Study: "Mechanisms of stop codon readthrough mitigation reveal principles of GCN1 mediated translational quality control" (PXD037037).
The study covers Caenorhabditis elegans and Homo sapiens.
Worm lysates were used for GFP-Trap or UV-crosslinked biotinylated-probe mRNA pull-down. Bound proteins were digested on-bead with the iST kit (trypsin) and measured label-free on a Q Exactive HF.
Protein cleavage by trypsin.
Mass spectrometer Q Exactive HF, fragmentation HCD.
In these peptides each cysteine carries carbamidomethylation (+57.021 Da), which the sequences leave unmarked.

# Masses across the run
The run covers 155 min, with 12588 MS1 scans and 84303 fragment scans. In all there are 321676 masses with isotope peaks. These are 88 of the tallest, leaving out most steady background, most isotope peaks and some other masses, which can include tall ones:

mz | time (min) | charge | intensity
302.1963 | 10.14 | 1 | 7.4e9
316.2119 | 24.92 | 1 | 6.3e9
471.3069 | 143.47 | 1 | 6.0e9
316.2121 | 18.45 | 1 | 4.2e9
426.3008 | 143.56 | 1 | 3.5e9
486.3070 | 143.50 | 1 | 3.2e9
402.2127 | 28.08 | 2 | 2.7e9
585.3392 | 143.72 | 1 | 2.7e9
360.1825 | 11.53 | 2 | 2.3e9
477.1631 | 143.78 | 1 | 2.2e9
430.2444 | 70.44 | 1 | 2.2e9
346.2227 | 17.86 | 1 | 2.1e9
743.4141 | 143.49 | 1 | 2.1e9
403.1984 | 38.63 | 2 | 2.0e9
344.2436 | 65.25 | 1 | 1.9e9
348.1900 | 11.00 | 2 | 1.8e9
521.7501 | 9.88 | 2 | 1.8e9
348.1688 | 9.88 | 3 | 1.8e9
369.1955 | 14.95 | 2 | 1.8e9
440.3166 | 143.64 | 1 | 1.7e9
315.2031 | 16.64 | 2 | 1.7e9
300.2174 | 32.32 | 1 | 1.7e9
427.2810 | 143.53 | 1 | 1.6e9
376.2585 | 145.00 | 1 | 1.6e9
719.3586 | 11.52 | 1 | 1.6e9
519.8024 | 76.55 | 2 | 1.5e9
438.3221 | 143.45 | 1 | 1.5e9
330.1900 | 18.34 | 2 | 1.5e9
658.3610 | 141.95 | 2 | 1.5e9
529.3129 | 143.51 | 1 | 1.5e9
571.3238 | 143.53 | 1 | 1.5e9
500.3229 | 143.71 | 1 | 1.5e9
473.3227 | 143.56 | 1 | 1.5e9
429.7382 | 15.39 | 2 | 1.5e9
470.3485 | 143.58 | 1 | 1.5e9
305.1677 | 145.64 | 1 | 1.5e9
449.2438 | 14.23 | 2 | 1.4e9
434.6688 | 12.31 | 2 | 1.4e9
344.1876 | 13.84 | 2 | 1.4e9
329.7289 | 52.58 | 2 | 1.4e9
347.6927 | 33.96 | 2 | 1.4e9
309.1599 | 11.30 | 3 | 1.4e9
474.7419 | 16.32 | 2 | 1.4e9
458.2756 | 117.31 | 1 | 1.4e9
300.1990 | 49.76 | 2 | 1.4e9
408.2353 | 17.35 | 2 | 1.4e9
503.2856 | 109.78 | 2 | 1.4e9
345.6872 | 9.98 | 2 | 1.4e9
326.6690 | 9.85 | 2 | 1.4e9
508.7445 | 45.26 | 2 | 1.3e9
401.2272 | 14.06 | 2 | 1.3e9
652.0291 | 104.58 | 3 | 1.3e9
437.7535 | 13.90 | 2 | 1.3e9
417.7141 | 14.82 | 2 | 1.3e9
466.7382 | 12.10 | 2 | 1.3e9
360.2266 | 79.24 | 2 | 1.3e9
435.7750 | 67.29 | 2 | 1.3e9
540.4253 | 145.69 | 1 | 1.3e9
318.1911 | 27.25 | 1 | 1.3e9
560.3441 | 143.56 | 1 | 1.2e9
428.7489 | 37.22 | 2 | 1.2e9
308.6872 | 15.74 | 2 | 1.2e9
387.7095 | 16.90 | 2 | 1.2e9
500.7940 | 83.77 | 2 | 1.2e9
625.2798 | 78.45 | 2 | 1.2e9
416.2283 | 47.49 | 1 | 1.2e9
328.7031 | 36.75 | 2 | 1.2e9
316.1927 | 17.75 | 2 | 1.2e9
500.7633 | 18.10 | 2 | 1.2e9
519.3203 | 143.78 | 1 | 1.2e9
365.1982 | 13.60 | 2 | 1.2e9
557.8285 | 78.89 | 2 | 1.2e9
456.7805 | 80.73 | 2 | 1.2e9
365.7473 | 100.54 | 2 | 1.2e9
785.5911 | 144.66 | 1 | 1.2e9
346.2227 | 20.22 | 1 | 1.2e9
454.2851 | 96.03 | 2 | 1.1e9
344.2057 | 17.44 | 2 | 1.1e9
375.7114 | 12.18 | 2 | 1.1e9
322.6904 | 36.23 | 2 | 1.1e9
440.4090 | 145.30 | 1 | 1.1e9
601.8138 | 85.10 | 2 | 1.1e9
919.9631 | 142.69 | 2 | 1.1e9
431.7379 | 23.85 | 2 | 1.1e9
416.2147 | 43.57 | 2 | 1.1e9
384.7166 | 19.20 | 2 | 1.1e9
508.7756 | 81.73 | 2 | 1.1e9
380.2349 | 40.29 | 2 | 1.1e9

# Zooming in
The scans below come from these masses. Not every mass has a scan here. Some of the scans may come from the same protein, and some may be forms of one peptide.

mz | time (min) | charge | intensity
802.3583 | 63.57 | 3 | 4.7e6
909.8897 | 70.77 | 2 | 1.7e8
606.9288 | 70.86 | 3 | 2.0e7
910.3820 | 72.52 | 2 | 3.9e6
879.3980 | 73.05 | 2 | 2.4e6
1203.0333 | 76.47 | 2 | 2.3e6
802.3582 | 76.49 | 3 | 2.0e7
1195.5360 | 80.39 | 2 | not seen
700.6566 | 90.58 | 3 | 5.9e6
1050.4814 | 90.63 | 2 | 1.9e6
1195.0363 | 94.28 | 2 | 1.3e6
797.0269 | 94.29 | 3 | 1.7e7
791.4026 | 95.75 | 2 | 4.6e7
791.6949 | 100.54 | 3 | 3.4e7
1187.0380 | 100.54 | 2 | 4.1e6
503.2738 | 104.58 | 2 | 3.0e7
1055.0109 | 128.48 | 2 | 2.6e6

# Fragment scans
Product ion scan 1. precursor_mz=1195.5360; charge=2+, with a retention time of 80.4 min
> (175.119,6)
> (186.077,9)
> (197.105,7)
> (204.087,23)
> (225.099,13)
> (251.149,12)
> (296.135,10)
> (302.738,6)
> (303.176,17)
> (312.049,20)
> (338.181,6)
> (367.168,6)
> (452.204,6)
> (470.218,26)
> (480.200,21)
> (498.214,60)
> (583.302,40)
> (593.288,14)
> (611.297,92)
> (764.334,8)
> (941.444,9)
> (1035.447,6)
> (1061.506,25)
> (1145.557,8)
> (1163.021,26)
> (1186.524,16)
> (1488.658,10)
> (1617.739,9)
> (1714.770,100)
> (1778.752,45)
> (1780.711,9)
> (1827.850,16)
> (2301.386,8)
Fragment assignments:
175.119	y1
197.105	SH-CO internal
225.099	SH internal
251.149	HL internal
296.135	ASH internal
303.176	y2
338.181	SHL internal
470.218	a5
480.200	b5-H2O
498.214	b5
583.302	a6
593.288	b6-H2O
611.297	b6
764.334	y6
1035.447	b10-H2O
1061.506	y9
1186.524	precursor-NH3²⁺
1714.770	y15-CH4SO
1778.752	y15
1827.850	y16-CH4SO
Best hit: MAASHLPESEQM[Oxidation]PSLNSMEQR as its M+1 isotope (prob. 0.85)
Source protein: Vitellogenin-2 (vit-2, P05690)

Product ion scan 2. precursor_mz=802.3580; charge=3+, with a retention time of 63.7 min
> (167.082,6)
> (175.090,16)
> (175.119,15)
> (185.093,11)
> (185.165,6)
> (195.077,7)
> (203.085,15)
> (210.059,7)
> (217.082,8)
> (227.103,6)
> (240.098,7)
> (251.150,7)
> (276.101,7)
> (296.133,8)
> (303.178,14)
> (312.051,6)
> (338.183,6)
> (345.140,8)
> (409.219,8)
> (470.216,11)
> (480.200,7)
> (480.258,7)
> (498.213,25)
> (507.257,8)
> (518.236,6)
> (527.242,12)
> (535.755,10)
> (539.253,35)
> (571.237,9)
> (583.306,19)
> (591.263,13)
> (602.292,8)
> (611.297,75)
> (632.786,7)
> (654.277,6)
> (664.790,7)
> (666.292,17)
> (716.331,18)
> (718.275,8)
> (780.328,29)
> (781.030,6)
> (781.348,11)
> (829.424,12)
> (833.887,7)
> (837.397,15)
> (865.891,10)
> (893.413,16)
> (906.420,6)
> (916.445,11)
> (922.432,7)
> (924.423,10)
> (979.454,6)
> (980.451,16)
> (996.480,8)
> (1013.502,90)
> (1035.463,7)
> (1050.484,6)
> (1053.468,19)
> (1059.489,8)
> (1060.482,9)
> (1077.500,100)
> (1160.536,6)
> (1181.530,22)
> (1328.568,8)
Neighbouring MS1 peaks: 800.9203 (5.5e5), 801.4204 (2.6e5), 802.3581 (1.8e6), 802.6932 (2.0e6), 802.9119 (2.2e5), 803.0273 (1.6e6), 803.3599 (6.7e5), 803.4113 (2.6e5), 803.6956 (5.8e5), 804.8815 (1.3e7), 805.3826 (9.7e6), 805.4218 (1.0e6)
Fragment assignments:
167.082	PS-H2O internal
175.090	a2
175.119	y1
185.093	PS internal
203.085	b2
217.082	ES internal
227.103	PE internal
251.150	HL internal
276.101	QM[Oxidation] internal
296.133	ASH internal
303.178	y2
338.183	SHL internal
345.140	SEQ internal
409.219	ASHL internal
470.216	a5
480.200	b5-H2O
498.213	b5
507.257	y9-CH4SO²⁺
518.236	b10-H2O²⁺
527.242	b10²⁺
539.253	y9²⁺
571.237	PESEQ internal
583.306	a6
591.263	b11²⁺
602.292	y5-CH4SO
611.297	b6
664.790	b12²⁺
666.292	y5
716.331	y6-CH4SO
718.275	PESEQM[Oxidation] internal
780.328	y6
837.397	b8
893.413	y7
906.420	b9-H2O
916.445	y8-CH4SO
924.423	b9
980.451	y8
1013.502	y9-CH4SO
1035.463	b10-H2O
1053.468	b10
1059.489	y9-H2O
1060.482	y9-NH3
1077.500	y9
1160.536	y10-CH4SO
1181.530	b11
1328.568	b12
Best hit: MAASHLPESEQM[Oxidation]PSLNSM[Oxidation]EQR (prob. 0.99)
Source protein: Vitellogenin-2 (vit-2, P05690)

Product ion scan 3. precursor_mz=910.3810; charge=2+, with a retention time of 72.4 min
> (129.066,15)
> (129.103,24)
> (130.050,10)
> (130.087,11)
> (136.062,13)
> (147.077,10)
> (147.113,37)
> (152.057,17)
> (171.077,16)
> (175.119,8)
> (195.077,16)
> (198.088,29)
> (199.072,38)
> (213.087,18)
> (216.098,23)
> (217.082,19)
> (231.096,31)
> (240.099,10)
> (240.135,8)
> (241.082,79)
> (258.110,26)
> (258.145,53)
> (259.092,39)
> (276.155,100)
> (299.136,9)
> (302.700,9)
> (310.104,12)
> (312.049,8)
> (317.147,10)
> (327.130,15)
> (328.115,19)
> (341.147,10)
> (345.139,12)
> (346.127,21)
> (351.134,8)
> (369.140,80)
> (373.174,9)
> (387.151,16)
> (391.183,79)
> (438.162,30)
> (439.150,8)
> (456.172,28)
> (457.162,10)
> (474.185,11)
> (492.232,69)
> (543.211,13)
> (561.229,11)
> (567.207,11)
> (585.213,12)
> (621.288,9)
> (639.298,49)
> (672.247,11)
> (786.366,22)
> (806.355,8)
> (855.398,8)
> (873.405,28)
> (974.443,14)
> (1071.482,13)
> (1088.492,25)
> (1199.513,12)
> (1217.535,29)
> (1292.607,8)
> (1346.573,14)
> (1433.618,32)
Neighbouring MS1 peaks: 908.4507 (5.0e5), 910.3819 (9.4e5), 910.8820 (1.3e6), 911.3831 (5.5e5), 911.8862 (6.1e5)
Fragment assignments:
129.103	y1-H2O
130.087	y1-NH3
147.113	y1
198.088	QS-H2O internal
199.072	SE-H2O internal
216.098	QS internal
217.082	SE internal
231.096	a2
240.099	EQ-H2O internal
241.082	b2-H2O
258.110	EQ internal
258.145	y2-H2O
259.092	b2
276.155	y2
327.130	EQS-H2O internal
328.115	SEE-H2O internal
345.139	EQS internal
346.127	SEE internal
369.140	b3-H2O
373.174	y3-H2O
387.151	b3
391.183	y3
456.172	b4-H2O
457.162	b4-NH3
474.185	b4
492.232	y4
585.213	b5-H2O
621.288	y5-H2O
639.298	y5
786.366	y6
855.398	y7-H2O
873.405	y7
974.443	y8
1088.492	y9
1199.513	y10-H2O
1217.535	y10
1346.573	y11
1433.618	y12
Best hit: EEQSEENTSFFTN[Deamidated]EK (prob. 0.99)
Source protein: Vitellogenin-2 (vit-2, P05690) (or a close relative)

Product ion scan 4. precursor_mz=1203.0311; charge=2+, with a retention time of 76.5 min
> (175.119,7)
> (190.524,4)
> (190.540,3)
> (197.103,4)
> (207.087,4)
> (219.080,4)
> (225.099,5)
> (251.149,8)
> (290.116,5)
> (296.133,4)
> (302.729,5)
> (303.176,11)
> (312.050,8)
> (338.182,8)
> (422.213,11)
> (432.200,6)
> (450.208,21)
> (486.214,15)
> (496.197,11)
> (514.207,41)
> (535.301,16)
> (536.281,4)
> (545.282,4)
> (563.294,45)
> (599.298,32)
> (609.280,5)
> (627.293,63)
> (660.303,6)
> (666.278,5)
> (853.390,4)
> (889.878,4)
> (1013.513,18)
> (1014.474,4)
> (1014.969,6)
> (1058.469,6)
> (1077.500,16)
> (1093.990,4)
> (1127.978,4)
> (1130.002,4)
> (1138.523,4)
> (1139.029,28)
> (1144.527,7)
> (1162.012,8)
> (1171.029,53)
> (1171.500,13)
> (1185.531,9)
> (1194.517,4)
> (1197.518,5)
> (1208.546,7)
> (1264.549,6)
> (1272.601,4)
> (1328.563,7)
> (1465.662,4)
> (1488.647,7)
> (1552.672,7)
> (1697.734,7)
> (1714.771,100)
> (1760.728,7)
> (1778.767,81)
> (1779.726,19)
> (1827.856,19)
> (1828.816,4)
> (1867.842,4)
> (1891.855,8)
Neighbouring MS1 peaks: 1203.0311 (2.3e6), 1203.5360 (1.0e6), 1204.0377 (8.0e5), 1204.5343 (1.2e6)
Same neutral mass as scan 2, in a different charge state, but 13 min later. A modification may sit on another residue here, which would move the fragments between the two sites. Shared peaks include that scan's b12, y1, y2, y5 and y9.
Fragment assignments:
175.119	y1
219.080	b2
290.116	b3
296.133	ASH internal
303.176	y2
338.182	SHL internal
450.208	b5-CH4SO
486.214	a5
496.197	b5-H2O
514.207	b5
563.294	b6-CH4SO
599.298	a6
609.280	b6-H2O
627.293	b6
666.278	y5
853.390	b8
889.878	y15²⁺
1014.969	y17²⁺
1058.469	y18²⁺
1077.500	y9
1093.990	y19²⁺
1171.029	precursor-CH4SO²⁺
1194.517	precursor-NH3²⁺
1197.518	b11
1208.546	y10
1272.601	y11-CH4SO
1328.563	b12
1465.662	y12
1552.672	y13
1714.771	y15-CH4SO
1760.728	y15-H2O
1778.767	y15
1827.856	y16-CH4SO
1891.855	y16
Best hit: M[Oxidation]AASHLPESEQMPSLNSM[Oxidation]EQR (prob. 0.99)
Source protein: Vitellogenin-2 (vit-2, P05690)

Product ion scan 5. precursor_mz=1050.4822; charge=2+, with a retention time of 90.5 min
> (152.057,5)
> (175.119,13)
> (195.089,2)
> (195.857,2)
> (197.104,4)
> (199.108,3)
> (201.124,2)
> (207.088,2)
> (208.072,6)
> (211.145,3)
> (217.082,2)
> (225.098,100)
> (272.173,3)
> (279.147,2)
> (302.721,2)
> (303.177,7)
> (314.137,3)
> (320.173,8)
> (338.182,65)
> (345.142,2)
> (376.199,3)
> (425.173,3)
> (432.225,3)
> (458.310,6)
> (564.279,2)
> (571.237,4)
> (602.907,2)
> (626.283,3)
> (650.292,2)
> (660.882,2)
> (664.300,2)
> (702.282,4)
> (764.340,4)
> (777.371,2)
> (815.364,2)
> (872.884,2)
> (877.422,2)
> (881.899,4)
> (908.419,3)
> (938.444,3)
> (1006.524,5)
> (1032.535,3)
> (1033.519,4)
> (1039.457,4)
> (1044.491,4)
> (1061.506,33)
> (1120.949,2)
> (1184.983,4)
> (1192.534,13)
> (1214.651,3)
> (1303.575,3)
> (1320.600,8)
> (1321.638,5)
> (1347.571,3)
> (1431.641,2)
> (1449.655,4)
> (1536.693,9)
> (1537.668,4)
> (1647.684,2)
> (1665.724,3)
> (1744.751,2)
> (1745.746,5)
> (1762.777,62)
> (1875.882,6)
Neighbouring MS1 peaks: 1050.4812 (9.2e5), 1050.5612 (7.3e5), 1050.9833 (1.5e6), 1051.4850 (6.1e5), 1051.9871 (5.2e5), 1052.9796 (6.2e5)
Fragment assignments:
175.119	y1
197.104	a2
201.124	SL internal
207.088	b2-H2O
211.145	LP internal
217.082	ES internal
225.098	b2
303.177	y2
314.137	PES internal
320.173	b3-H2O
338.182	b3
345.142	SEQ internal
432.225	y3
564.279	b5
571.237	PESEQ internal
650.292	y5
702.282	PESEQM internal
764.340	y6
872.884	y15-H2O²⁺
877.422	y7
881.899	y15²⁺
908.419	b8
938.444	y16²⁺
1039.457	b9
1044.491	y9-NH3
1061.506	y9
1192.534	y10
1303.575	y11-NH3
1320.600	y11
1431.641	y12-H2O
1449.655	y12
1536.693	y13
1665.724	y14
1744.751	y15-H2O
1745.746	y15-NH3
1762.777	y15
1875.882	y16
Best hit: SHLPESEQMPSLNSMEQR (prob. 0.99)
Source protein: Vitellogenin-2 (vit-2, P05690)

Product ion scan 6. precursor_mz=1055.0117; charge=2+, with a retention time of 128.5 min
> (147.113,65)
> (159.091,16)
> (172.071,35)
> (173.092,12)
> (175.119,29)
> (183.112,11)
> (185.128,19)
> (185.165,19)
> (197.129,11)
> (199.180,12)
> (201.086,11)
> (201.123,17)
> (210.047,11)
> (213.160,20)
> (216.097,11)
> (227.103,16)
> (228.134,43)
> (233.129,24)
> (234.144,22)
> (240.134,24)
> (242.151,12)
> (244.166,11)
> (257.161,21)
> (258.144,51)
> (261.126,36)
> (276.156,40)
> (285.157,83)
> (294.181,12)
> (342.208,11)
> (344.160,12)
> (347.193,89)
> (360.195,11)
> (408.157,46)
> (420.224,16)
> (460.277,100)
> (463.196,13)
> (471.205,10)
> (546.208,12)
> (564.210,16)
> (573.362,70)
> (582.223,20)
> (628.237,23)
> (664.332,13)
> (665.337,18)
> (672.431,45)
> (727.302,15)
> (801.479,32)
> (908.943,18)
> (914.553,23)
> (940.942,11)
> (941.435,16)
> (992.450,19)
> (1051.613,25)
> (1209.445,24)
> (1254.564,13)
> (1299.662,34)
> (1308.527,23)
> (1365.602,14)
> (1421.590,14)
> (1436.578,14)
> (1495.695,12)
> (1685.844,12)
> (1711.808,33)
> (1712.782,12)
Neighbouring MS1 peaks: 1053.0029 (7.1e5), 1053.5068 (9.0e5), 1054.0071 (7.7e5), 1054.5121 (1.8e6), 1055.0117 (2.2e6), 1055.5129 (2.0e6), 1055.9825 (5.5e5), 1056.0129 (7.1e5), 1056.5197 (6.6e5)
Fragment assignments:
147.113	y1
159.091	immonium W
172.071	b2
234.144	y2
257.161	a3
285.157	b3
420.224	y3
992.450	y8
1254.564	y10
1365.602	y11-NH3
1495.695	y12
1711.808	y14
Best hit: NGLISELQFDKEDAEWSK (prob. 0.99)
Source protein: Vitellogenin-2 (vit-2, P05690)

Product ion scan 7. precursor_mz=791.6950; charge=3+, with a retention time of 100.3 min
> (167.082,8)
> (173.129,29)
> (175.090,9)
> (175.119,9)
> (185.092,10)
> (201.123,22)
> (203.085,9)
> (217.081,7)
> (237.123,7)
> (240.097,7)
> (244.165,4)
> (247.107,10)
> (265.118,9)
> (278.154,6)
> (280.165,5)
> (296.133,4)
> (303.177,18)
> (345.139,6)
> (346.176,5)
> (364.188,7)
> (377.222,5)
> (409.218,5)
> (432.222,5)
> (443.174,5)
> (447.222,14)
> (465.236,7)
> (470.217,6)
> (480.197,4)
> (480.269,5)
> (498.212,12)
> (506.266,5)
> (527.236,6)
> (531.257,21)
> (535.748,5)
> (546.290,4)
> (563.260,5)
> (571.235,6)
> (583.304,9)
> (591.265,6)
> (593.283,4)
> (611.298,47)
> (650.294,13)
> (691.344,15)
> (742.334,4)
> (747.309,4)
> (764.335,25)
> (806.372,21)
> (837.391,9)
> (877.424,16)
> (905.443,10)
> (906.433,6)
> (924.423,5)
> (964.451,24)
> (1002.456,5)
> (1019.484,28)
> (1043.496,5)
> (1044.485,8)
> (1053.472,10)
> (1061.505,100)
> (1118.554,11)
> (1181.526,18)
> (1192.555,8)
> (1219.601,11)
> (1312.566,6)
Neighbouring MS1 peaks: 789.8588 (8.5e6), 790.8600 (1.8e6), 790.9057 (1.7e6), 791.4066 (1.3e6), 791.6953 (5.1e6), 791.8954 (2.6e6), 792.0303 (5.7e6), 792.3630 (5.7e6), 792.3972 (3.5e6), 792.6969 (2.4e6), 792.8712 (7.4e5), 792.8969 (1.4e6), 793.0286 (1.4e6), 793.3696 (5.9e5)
Relative to scan 2, the neutral mass is about 31.99 Da lighter. The peaks in common include scan 2's b8, b9, b10, b10²⁺, b11, b11²⁺, y1 and y2.
Fragment assignments:
167.082	PS-H2O internal
173.129	SL-CO internal
175.090	a2
175.119	y1
185.092	PS internal
201.123	SL internal
203.085	b2
217.081	ES internal
296.133	ASH internal
303.177	y2
345.139	SEQ internal
409.218	ASHL internal
432.222	y3
443.174	PESE internal
470.217	a5
480.197	b5-H2O
498.212	b5
527.236	b10²⁺
531.257	y9²⁺
563.260	y4
571.235	PESEQ internal
583.304	a6
591.265	b11²⁺
593.283	b6-H2O
611.298	b6
650.294	y5
747.309	y6-NH3
764.335	y6
837.391	b8
877.424	y7
924.423	b9
964.451	y8
1043.496	y9-H2O
1044.485	y9-NH3
1053.472	b10
1061.505	y9
1181.526	b11
1192.555	y10
1312.566	b12
Best hit: MAASHLPESEQMPSLNSMEQR (prob. 0.99)
Source protein: Vitellogenin-2 (vit-2, P05690)

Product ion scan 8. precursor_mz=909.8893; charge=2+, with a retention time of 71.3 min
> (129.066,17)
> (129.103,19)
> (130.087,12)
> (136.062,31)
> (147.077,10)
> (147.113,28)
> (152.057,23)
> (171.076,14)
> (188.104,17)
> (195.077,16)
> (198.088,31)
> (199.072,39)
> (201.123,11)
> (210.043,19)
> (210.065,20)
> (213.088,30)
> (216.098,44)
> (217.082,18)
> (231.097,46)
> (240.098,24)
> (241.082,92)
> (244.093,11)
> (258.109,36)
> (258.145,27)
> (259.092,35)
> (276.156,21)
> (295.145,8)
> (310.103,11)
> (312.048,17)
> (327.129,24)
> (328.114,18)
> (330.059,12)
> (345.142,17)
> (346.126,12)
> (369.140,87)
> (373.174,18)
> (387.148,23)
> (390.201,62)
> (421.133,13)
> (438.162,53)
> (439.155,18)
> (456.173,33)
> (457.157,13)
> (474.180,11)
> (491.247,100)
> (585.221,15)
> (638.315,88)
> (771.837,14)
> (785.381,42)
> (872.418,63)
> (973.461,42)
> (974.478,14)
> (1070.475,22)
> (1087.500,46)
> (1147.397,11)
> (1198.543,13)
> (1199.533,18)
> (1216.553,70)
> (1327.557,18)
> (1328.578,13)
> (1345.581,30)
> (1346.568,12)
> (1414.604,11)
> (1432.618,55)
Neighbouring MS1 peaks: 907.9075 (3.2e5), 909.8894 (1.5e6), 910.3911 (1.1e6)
Compared with scan 3, this peptide measures about 0.98 Da lighter. Shared peaks include that scan's b2, b3, b4, y1 and y2. Shifted by that mass: scan 3's y3 to 390.201, y4 to 491.247, y5 to 638.315, y6 to 785.381, y7 to 872.418.
Fragment assignments:
129.103	y1-H2O
130.087	y1-NH3
147.113	y1
188.104	QS-CO internal
198.088	QS-H2O internal
199.072	SE-H2O internal
216.098	QS internal
217.082	SE internal
231.097	a2
240.098	EQ-H2O internal
241.082	b2-H2O
244.093	EN internal
258.109	EQ internal
258.145	y2-H2O
259.092	b2
276.156	y2
295.145	FF internal
327.129	EQS-H2O internal
328.114	SEE-H2O internal
345.142	EQS internal
346.126	SEE internal
369.140	b3-H2O
373.174	y3-NH3
387.148	b3
390.201	y3
456.173	b4-H2O
457.157	b4-NH3
474.180	b4
491.247	y4
585.221	b5-H2O
638.315	y5
771.837	y13-H2O²⁺
785.381	y6
872.418	y7
973.461	y8
1070.475	y9-NH3
1087.500	y9
1198.543	y10-H2O
1199.533	y10-NH3
1216.553	y10
1327.557	y11-H2O
1328.578	y11-NH3
1345.581	y11
1414.604	y12-H2O
1432.618	y12
Best hit: EEQSEENTSFFTNEK (prob. 0.99)
Source protein: Vitellogenin-2 (vit-2, P05690) (or a close relative)

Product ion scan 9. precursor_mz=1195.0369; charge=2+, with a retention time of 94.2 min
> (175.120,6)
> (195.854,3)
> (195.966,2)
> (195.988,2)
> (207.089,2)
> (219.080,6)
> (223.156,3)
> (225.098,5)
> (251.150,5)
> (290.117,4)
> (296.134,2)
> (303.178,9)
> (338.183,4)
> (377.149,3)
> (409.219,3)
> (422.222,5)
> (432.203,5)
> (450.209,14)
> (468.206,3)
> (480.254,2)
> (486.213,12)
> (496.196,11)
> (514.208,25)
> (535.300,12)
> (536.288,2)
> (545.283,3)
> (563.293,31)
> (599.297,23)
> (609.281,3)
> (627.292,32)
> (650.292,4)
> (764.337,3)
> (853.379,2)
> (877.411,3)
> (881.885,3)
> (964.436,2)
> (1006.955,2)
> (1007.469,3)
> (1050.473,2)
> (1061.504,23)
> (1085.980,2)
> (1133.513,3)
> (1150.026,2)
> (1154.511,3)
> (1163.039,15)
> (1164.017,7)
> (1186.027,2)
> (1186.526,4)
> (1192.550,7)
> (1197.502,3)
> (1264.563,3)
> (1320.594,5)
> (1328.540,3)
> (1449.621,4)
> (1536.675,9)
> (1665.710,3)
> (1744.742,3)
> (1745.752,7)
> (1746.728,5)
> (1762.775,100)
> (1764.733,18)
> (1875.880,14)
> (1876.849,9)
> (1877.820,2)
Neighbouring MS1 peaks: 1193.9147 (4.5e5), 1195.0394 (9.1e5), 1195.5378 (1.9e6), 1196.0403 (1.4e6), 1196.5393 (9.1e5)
Relative to scan 4, this peptide measures about 15.99 Da lighter. The peaks in common include that scan's b3, b5, b6, b8, b11, b12, y1 and y2. Shifted by that mass: that scan's y5 to 650.292, y9 to 1061.504, y10 to 1192.550, y13 to 1536.675, y15 to 1762.775.
Fragment assignments:
175.120	y1
207.089	SH-H2O internal
219.080	b2
223.156	HL-CO internal
225.098	SH internal
251.150	HL internal
290.117	b3
296.134	ASH internal
303.178	y2
338.183	SHL internal
377.149	b4
409.219	ASHL internal
450.209	b5-CH4SO
486.213	a5
496.196	b5-H2O
514.208	b5
563.293	b6-CH4SO
599.297	a6
609.281	b6-H2O
627.292	b6
650.292	y5
764.337	y6
853.379	b8
877.411	y7
881.885	y15²⁺
964.436	y8
1006.955	y17²⁺
1050.473	y18²⁺
1061.504	y9
1085.980	y19²⁺
1133.513	b11-CH4SO
1163.039	precursor-CH4SO²⁺
1186.027	precursor-H2O²⁺
1186.526	precursor-NH3²⁺
1192.550	y10
1197.502	b11
1264.563	b12-CH4SO
1320.594	y11
1328.540	b12
1449.621	y12
1536.675	y13
1665.710	y14
1744.742	y15-H2O
1745.752	y15-NH3
1762.775	y15
1875.880	y16
Best hit: M[Oxidation]AASHLPESEQMPSLNSMEQR (prob. 0.99)
Source protein: Vitellogenin-2 (vit-2, P05690)

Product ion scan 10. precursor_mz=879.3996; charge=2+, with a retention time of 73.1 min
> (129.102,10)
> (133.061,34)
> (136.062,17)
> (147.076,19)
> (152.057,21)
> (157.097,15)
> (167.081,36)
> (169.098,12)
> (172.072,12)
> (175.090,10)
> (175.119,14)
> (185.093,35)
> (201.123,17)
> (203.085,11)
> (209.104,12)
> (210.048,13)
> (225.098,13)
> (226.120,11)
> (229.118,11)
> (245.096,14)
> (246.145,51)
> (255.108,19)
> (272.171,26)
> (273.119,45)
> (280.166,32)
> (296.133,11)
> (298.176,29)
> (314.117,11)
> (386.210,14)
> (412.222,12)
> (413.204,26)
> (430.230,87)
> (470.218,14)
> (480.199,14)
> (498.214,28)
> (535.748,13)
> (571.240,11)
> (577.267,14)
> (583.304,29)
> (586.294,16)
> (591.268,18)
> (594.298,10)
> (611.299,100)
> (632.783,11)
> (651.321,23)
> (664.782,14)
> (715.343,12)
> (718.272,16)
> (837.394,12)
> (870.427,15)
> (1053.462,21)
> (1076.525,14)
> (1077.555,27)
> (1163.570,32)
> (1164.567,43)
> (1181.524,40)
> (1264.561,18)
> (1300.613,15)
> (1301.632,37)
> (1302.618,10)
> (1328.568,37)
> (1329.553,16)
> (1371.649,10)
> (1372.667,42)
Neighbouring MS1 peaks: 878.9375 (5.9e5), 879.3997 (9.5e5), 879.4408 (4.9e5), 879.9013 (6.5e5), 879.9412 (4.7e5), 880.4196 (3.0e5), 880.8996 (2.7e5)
Compared with scan 9, the neutral mass is about 631.27 Da lighter. The peaks in common include that scan's b12. Moved by the same mass: that scan's y6 to 133.061 (y1 here), y9 to 430.230 (y4 here).
Fragment assignments:
133.061	y1
175.090	a2
203.085	b2
229.118	y2-NH3
246.145	y2
280.166	PSL-H2O internal
298.176	PSL internal
412.222	y4-H2O
413.204	y4-NH3
430.230	y4
470.218	a5
480.199	b5-H2O
498.214	b5
571.240	PESEQ internal
577.267	y5
583.304	a6
591.268	b11²⁺
611.299	b6
664.782	b12²⁺
718.272	PESEQM[Oxidation] internal
837.394	b8
1053.462	b10
1181.524	b11
1264.561	b12-CH4SO
1328.568	b12
Best hit: MAASHLPESEQM[Oxidation]PSLN (prob. 0.99)
Source protein: Vitellogenin-2 (vit-2, P05690)

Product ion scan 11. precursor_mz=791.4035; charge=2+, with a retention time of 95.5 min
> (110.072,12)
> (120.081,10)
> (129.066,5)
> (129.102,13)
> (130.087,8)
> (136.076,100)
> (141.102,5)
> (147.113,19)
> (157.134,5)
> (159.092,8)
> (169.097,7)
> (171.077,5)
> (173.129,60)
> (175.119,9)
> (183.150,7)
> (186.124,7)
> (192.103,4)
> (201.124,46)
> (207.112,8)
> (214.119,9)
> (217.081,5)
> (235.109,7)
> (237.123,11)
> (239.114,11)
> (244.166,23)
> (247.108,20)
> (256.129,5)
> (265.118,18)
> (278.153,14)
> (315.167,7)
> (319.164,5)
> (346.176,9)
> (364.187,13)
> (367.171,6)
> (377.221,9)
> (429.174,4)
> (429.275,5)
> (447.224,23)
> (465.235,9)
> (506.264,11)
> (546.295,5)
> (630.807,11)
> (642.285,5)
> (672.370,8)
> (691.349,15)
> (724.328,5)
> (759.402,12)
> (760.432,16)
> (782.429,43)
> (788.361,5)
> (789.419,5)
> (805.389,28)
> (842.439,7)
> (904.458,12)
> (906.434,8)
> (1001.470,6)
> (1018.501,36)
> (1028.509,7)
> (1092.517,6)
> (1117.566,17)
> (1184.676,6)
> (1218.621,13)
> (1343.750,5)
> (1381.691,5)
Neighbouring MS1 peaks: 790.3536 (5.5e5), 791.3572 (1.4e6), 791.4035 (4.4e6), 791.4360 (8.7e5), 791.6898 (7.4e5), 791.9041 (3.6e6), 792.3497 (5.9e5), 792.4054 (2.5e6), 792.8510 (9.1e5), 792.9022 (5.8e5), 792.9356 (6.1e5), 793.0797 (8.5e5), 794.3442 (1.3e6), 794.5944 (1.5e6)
Fragment assignments:
129.102	y1-H2O
130.087	y1-NH3
136.076	immonium Y
147.113	y1
173.129	a2
186.124	VN-CO internal
201.124	b2
214.119	VN internal
237.123	YT-CO internal
247.108	YT-H2O internal
265.118	YT internal
278.153	y2
315.167	TVN internal
346.176	b3-H2O
364.187	b3
377.221	y3
429.174	NGQE internal
447.224	b4-H2O
465.235	b4
506.264	y4
546.295	b5-H2O
691.349	y6
759.402	b7-H2O
788.361	y7-NH3
805.389	y7
904.458	y8
1001.470	y9-NH3
1018.501	y9
1117.566	y10
1218.621	y11
1381.691	y12
Best hit: SLYTVNVNGQEVMK (prob. 0.99)
Source protein: Vitellogenin-2 (vit-2, P05690) (or a close relative)

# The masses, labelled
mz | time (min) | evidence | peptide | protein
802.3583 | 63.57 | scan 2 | MAASHLPESEQM[Oxidation]PSLNSM[Oxidation]EQR | vit-2
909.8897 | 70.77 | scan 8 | EEQSEENTSFFTNEK | vit-2 (or a close relative)
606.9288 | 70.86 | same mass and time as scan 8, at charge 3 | EEQSEENTSFFTNEK | vit-2 (or a close relative)
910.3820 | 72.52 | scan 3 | EEQSEENTSFFTN[Deamidated]EK | vit-2 (or a close relative)
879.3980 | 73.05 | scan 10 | MAASHLPESEQM[Oxidation]PSLN | vit-2
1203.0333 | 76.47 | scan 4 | M[Oxidation]AASHLPESEQMPSLNSM[Oxidation]EQR | vit-2
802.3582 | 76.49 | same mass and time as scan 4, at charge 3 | M[Oxidation]AASHLPESEQMPSLNSM[Oxidation]EQR | vit-2
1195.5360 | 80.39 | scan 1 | MAASHLPESEQM[Oxidation]PSLNSMEQR as its M+1 isotope | vit-2
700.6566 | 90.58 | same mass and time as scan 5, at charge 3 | SHLPESEQMPSLNSMEQR | vit-2
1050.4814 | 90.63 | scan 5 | SHLPESEQMPSLNSMEQR | vit-2
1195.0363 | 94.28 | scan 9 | M[Oxidation]AASHLPESEQMPSLNSMEQR | vit-2
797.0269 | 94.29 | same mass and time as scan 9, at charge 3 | M[Oxidation]AASHLPESEQMPSLNSMEQR | vit-2
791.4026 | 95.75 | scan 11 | SLYTVNVNGQEVMK | vit-2 (or a close relative)
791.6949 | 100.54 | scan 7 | MAASHLPESEQMPSLNSMEQR | vit-2
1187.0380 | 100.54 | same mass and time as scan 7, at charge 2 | MAASHLPESEQMPSLNSMEQR | vit-2
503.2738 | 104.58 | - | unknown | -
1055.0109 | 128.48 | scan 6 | NGLISELQFDKEDAEWSK | vit-2

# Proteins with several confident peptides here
- Scans 1, 2, 3, 4, 5, 6, 7, 8, 9, 10 and 11: 6 peptides of Vitellogenin-2 (vit-2, P05690). These scans cover residues 77-97, 117-134, 165-179 and 257-270 of its 1613 residues. 2 of the peptides could also come from a close relative.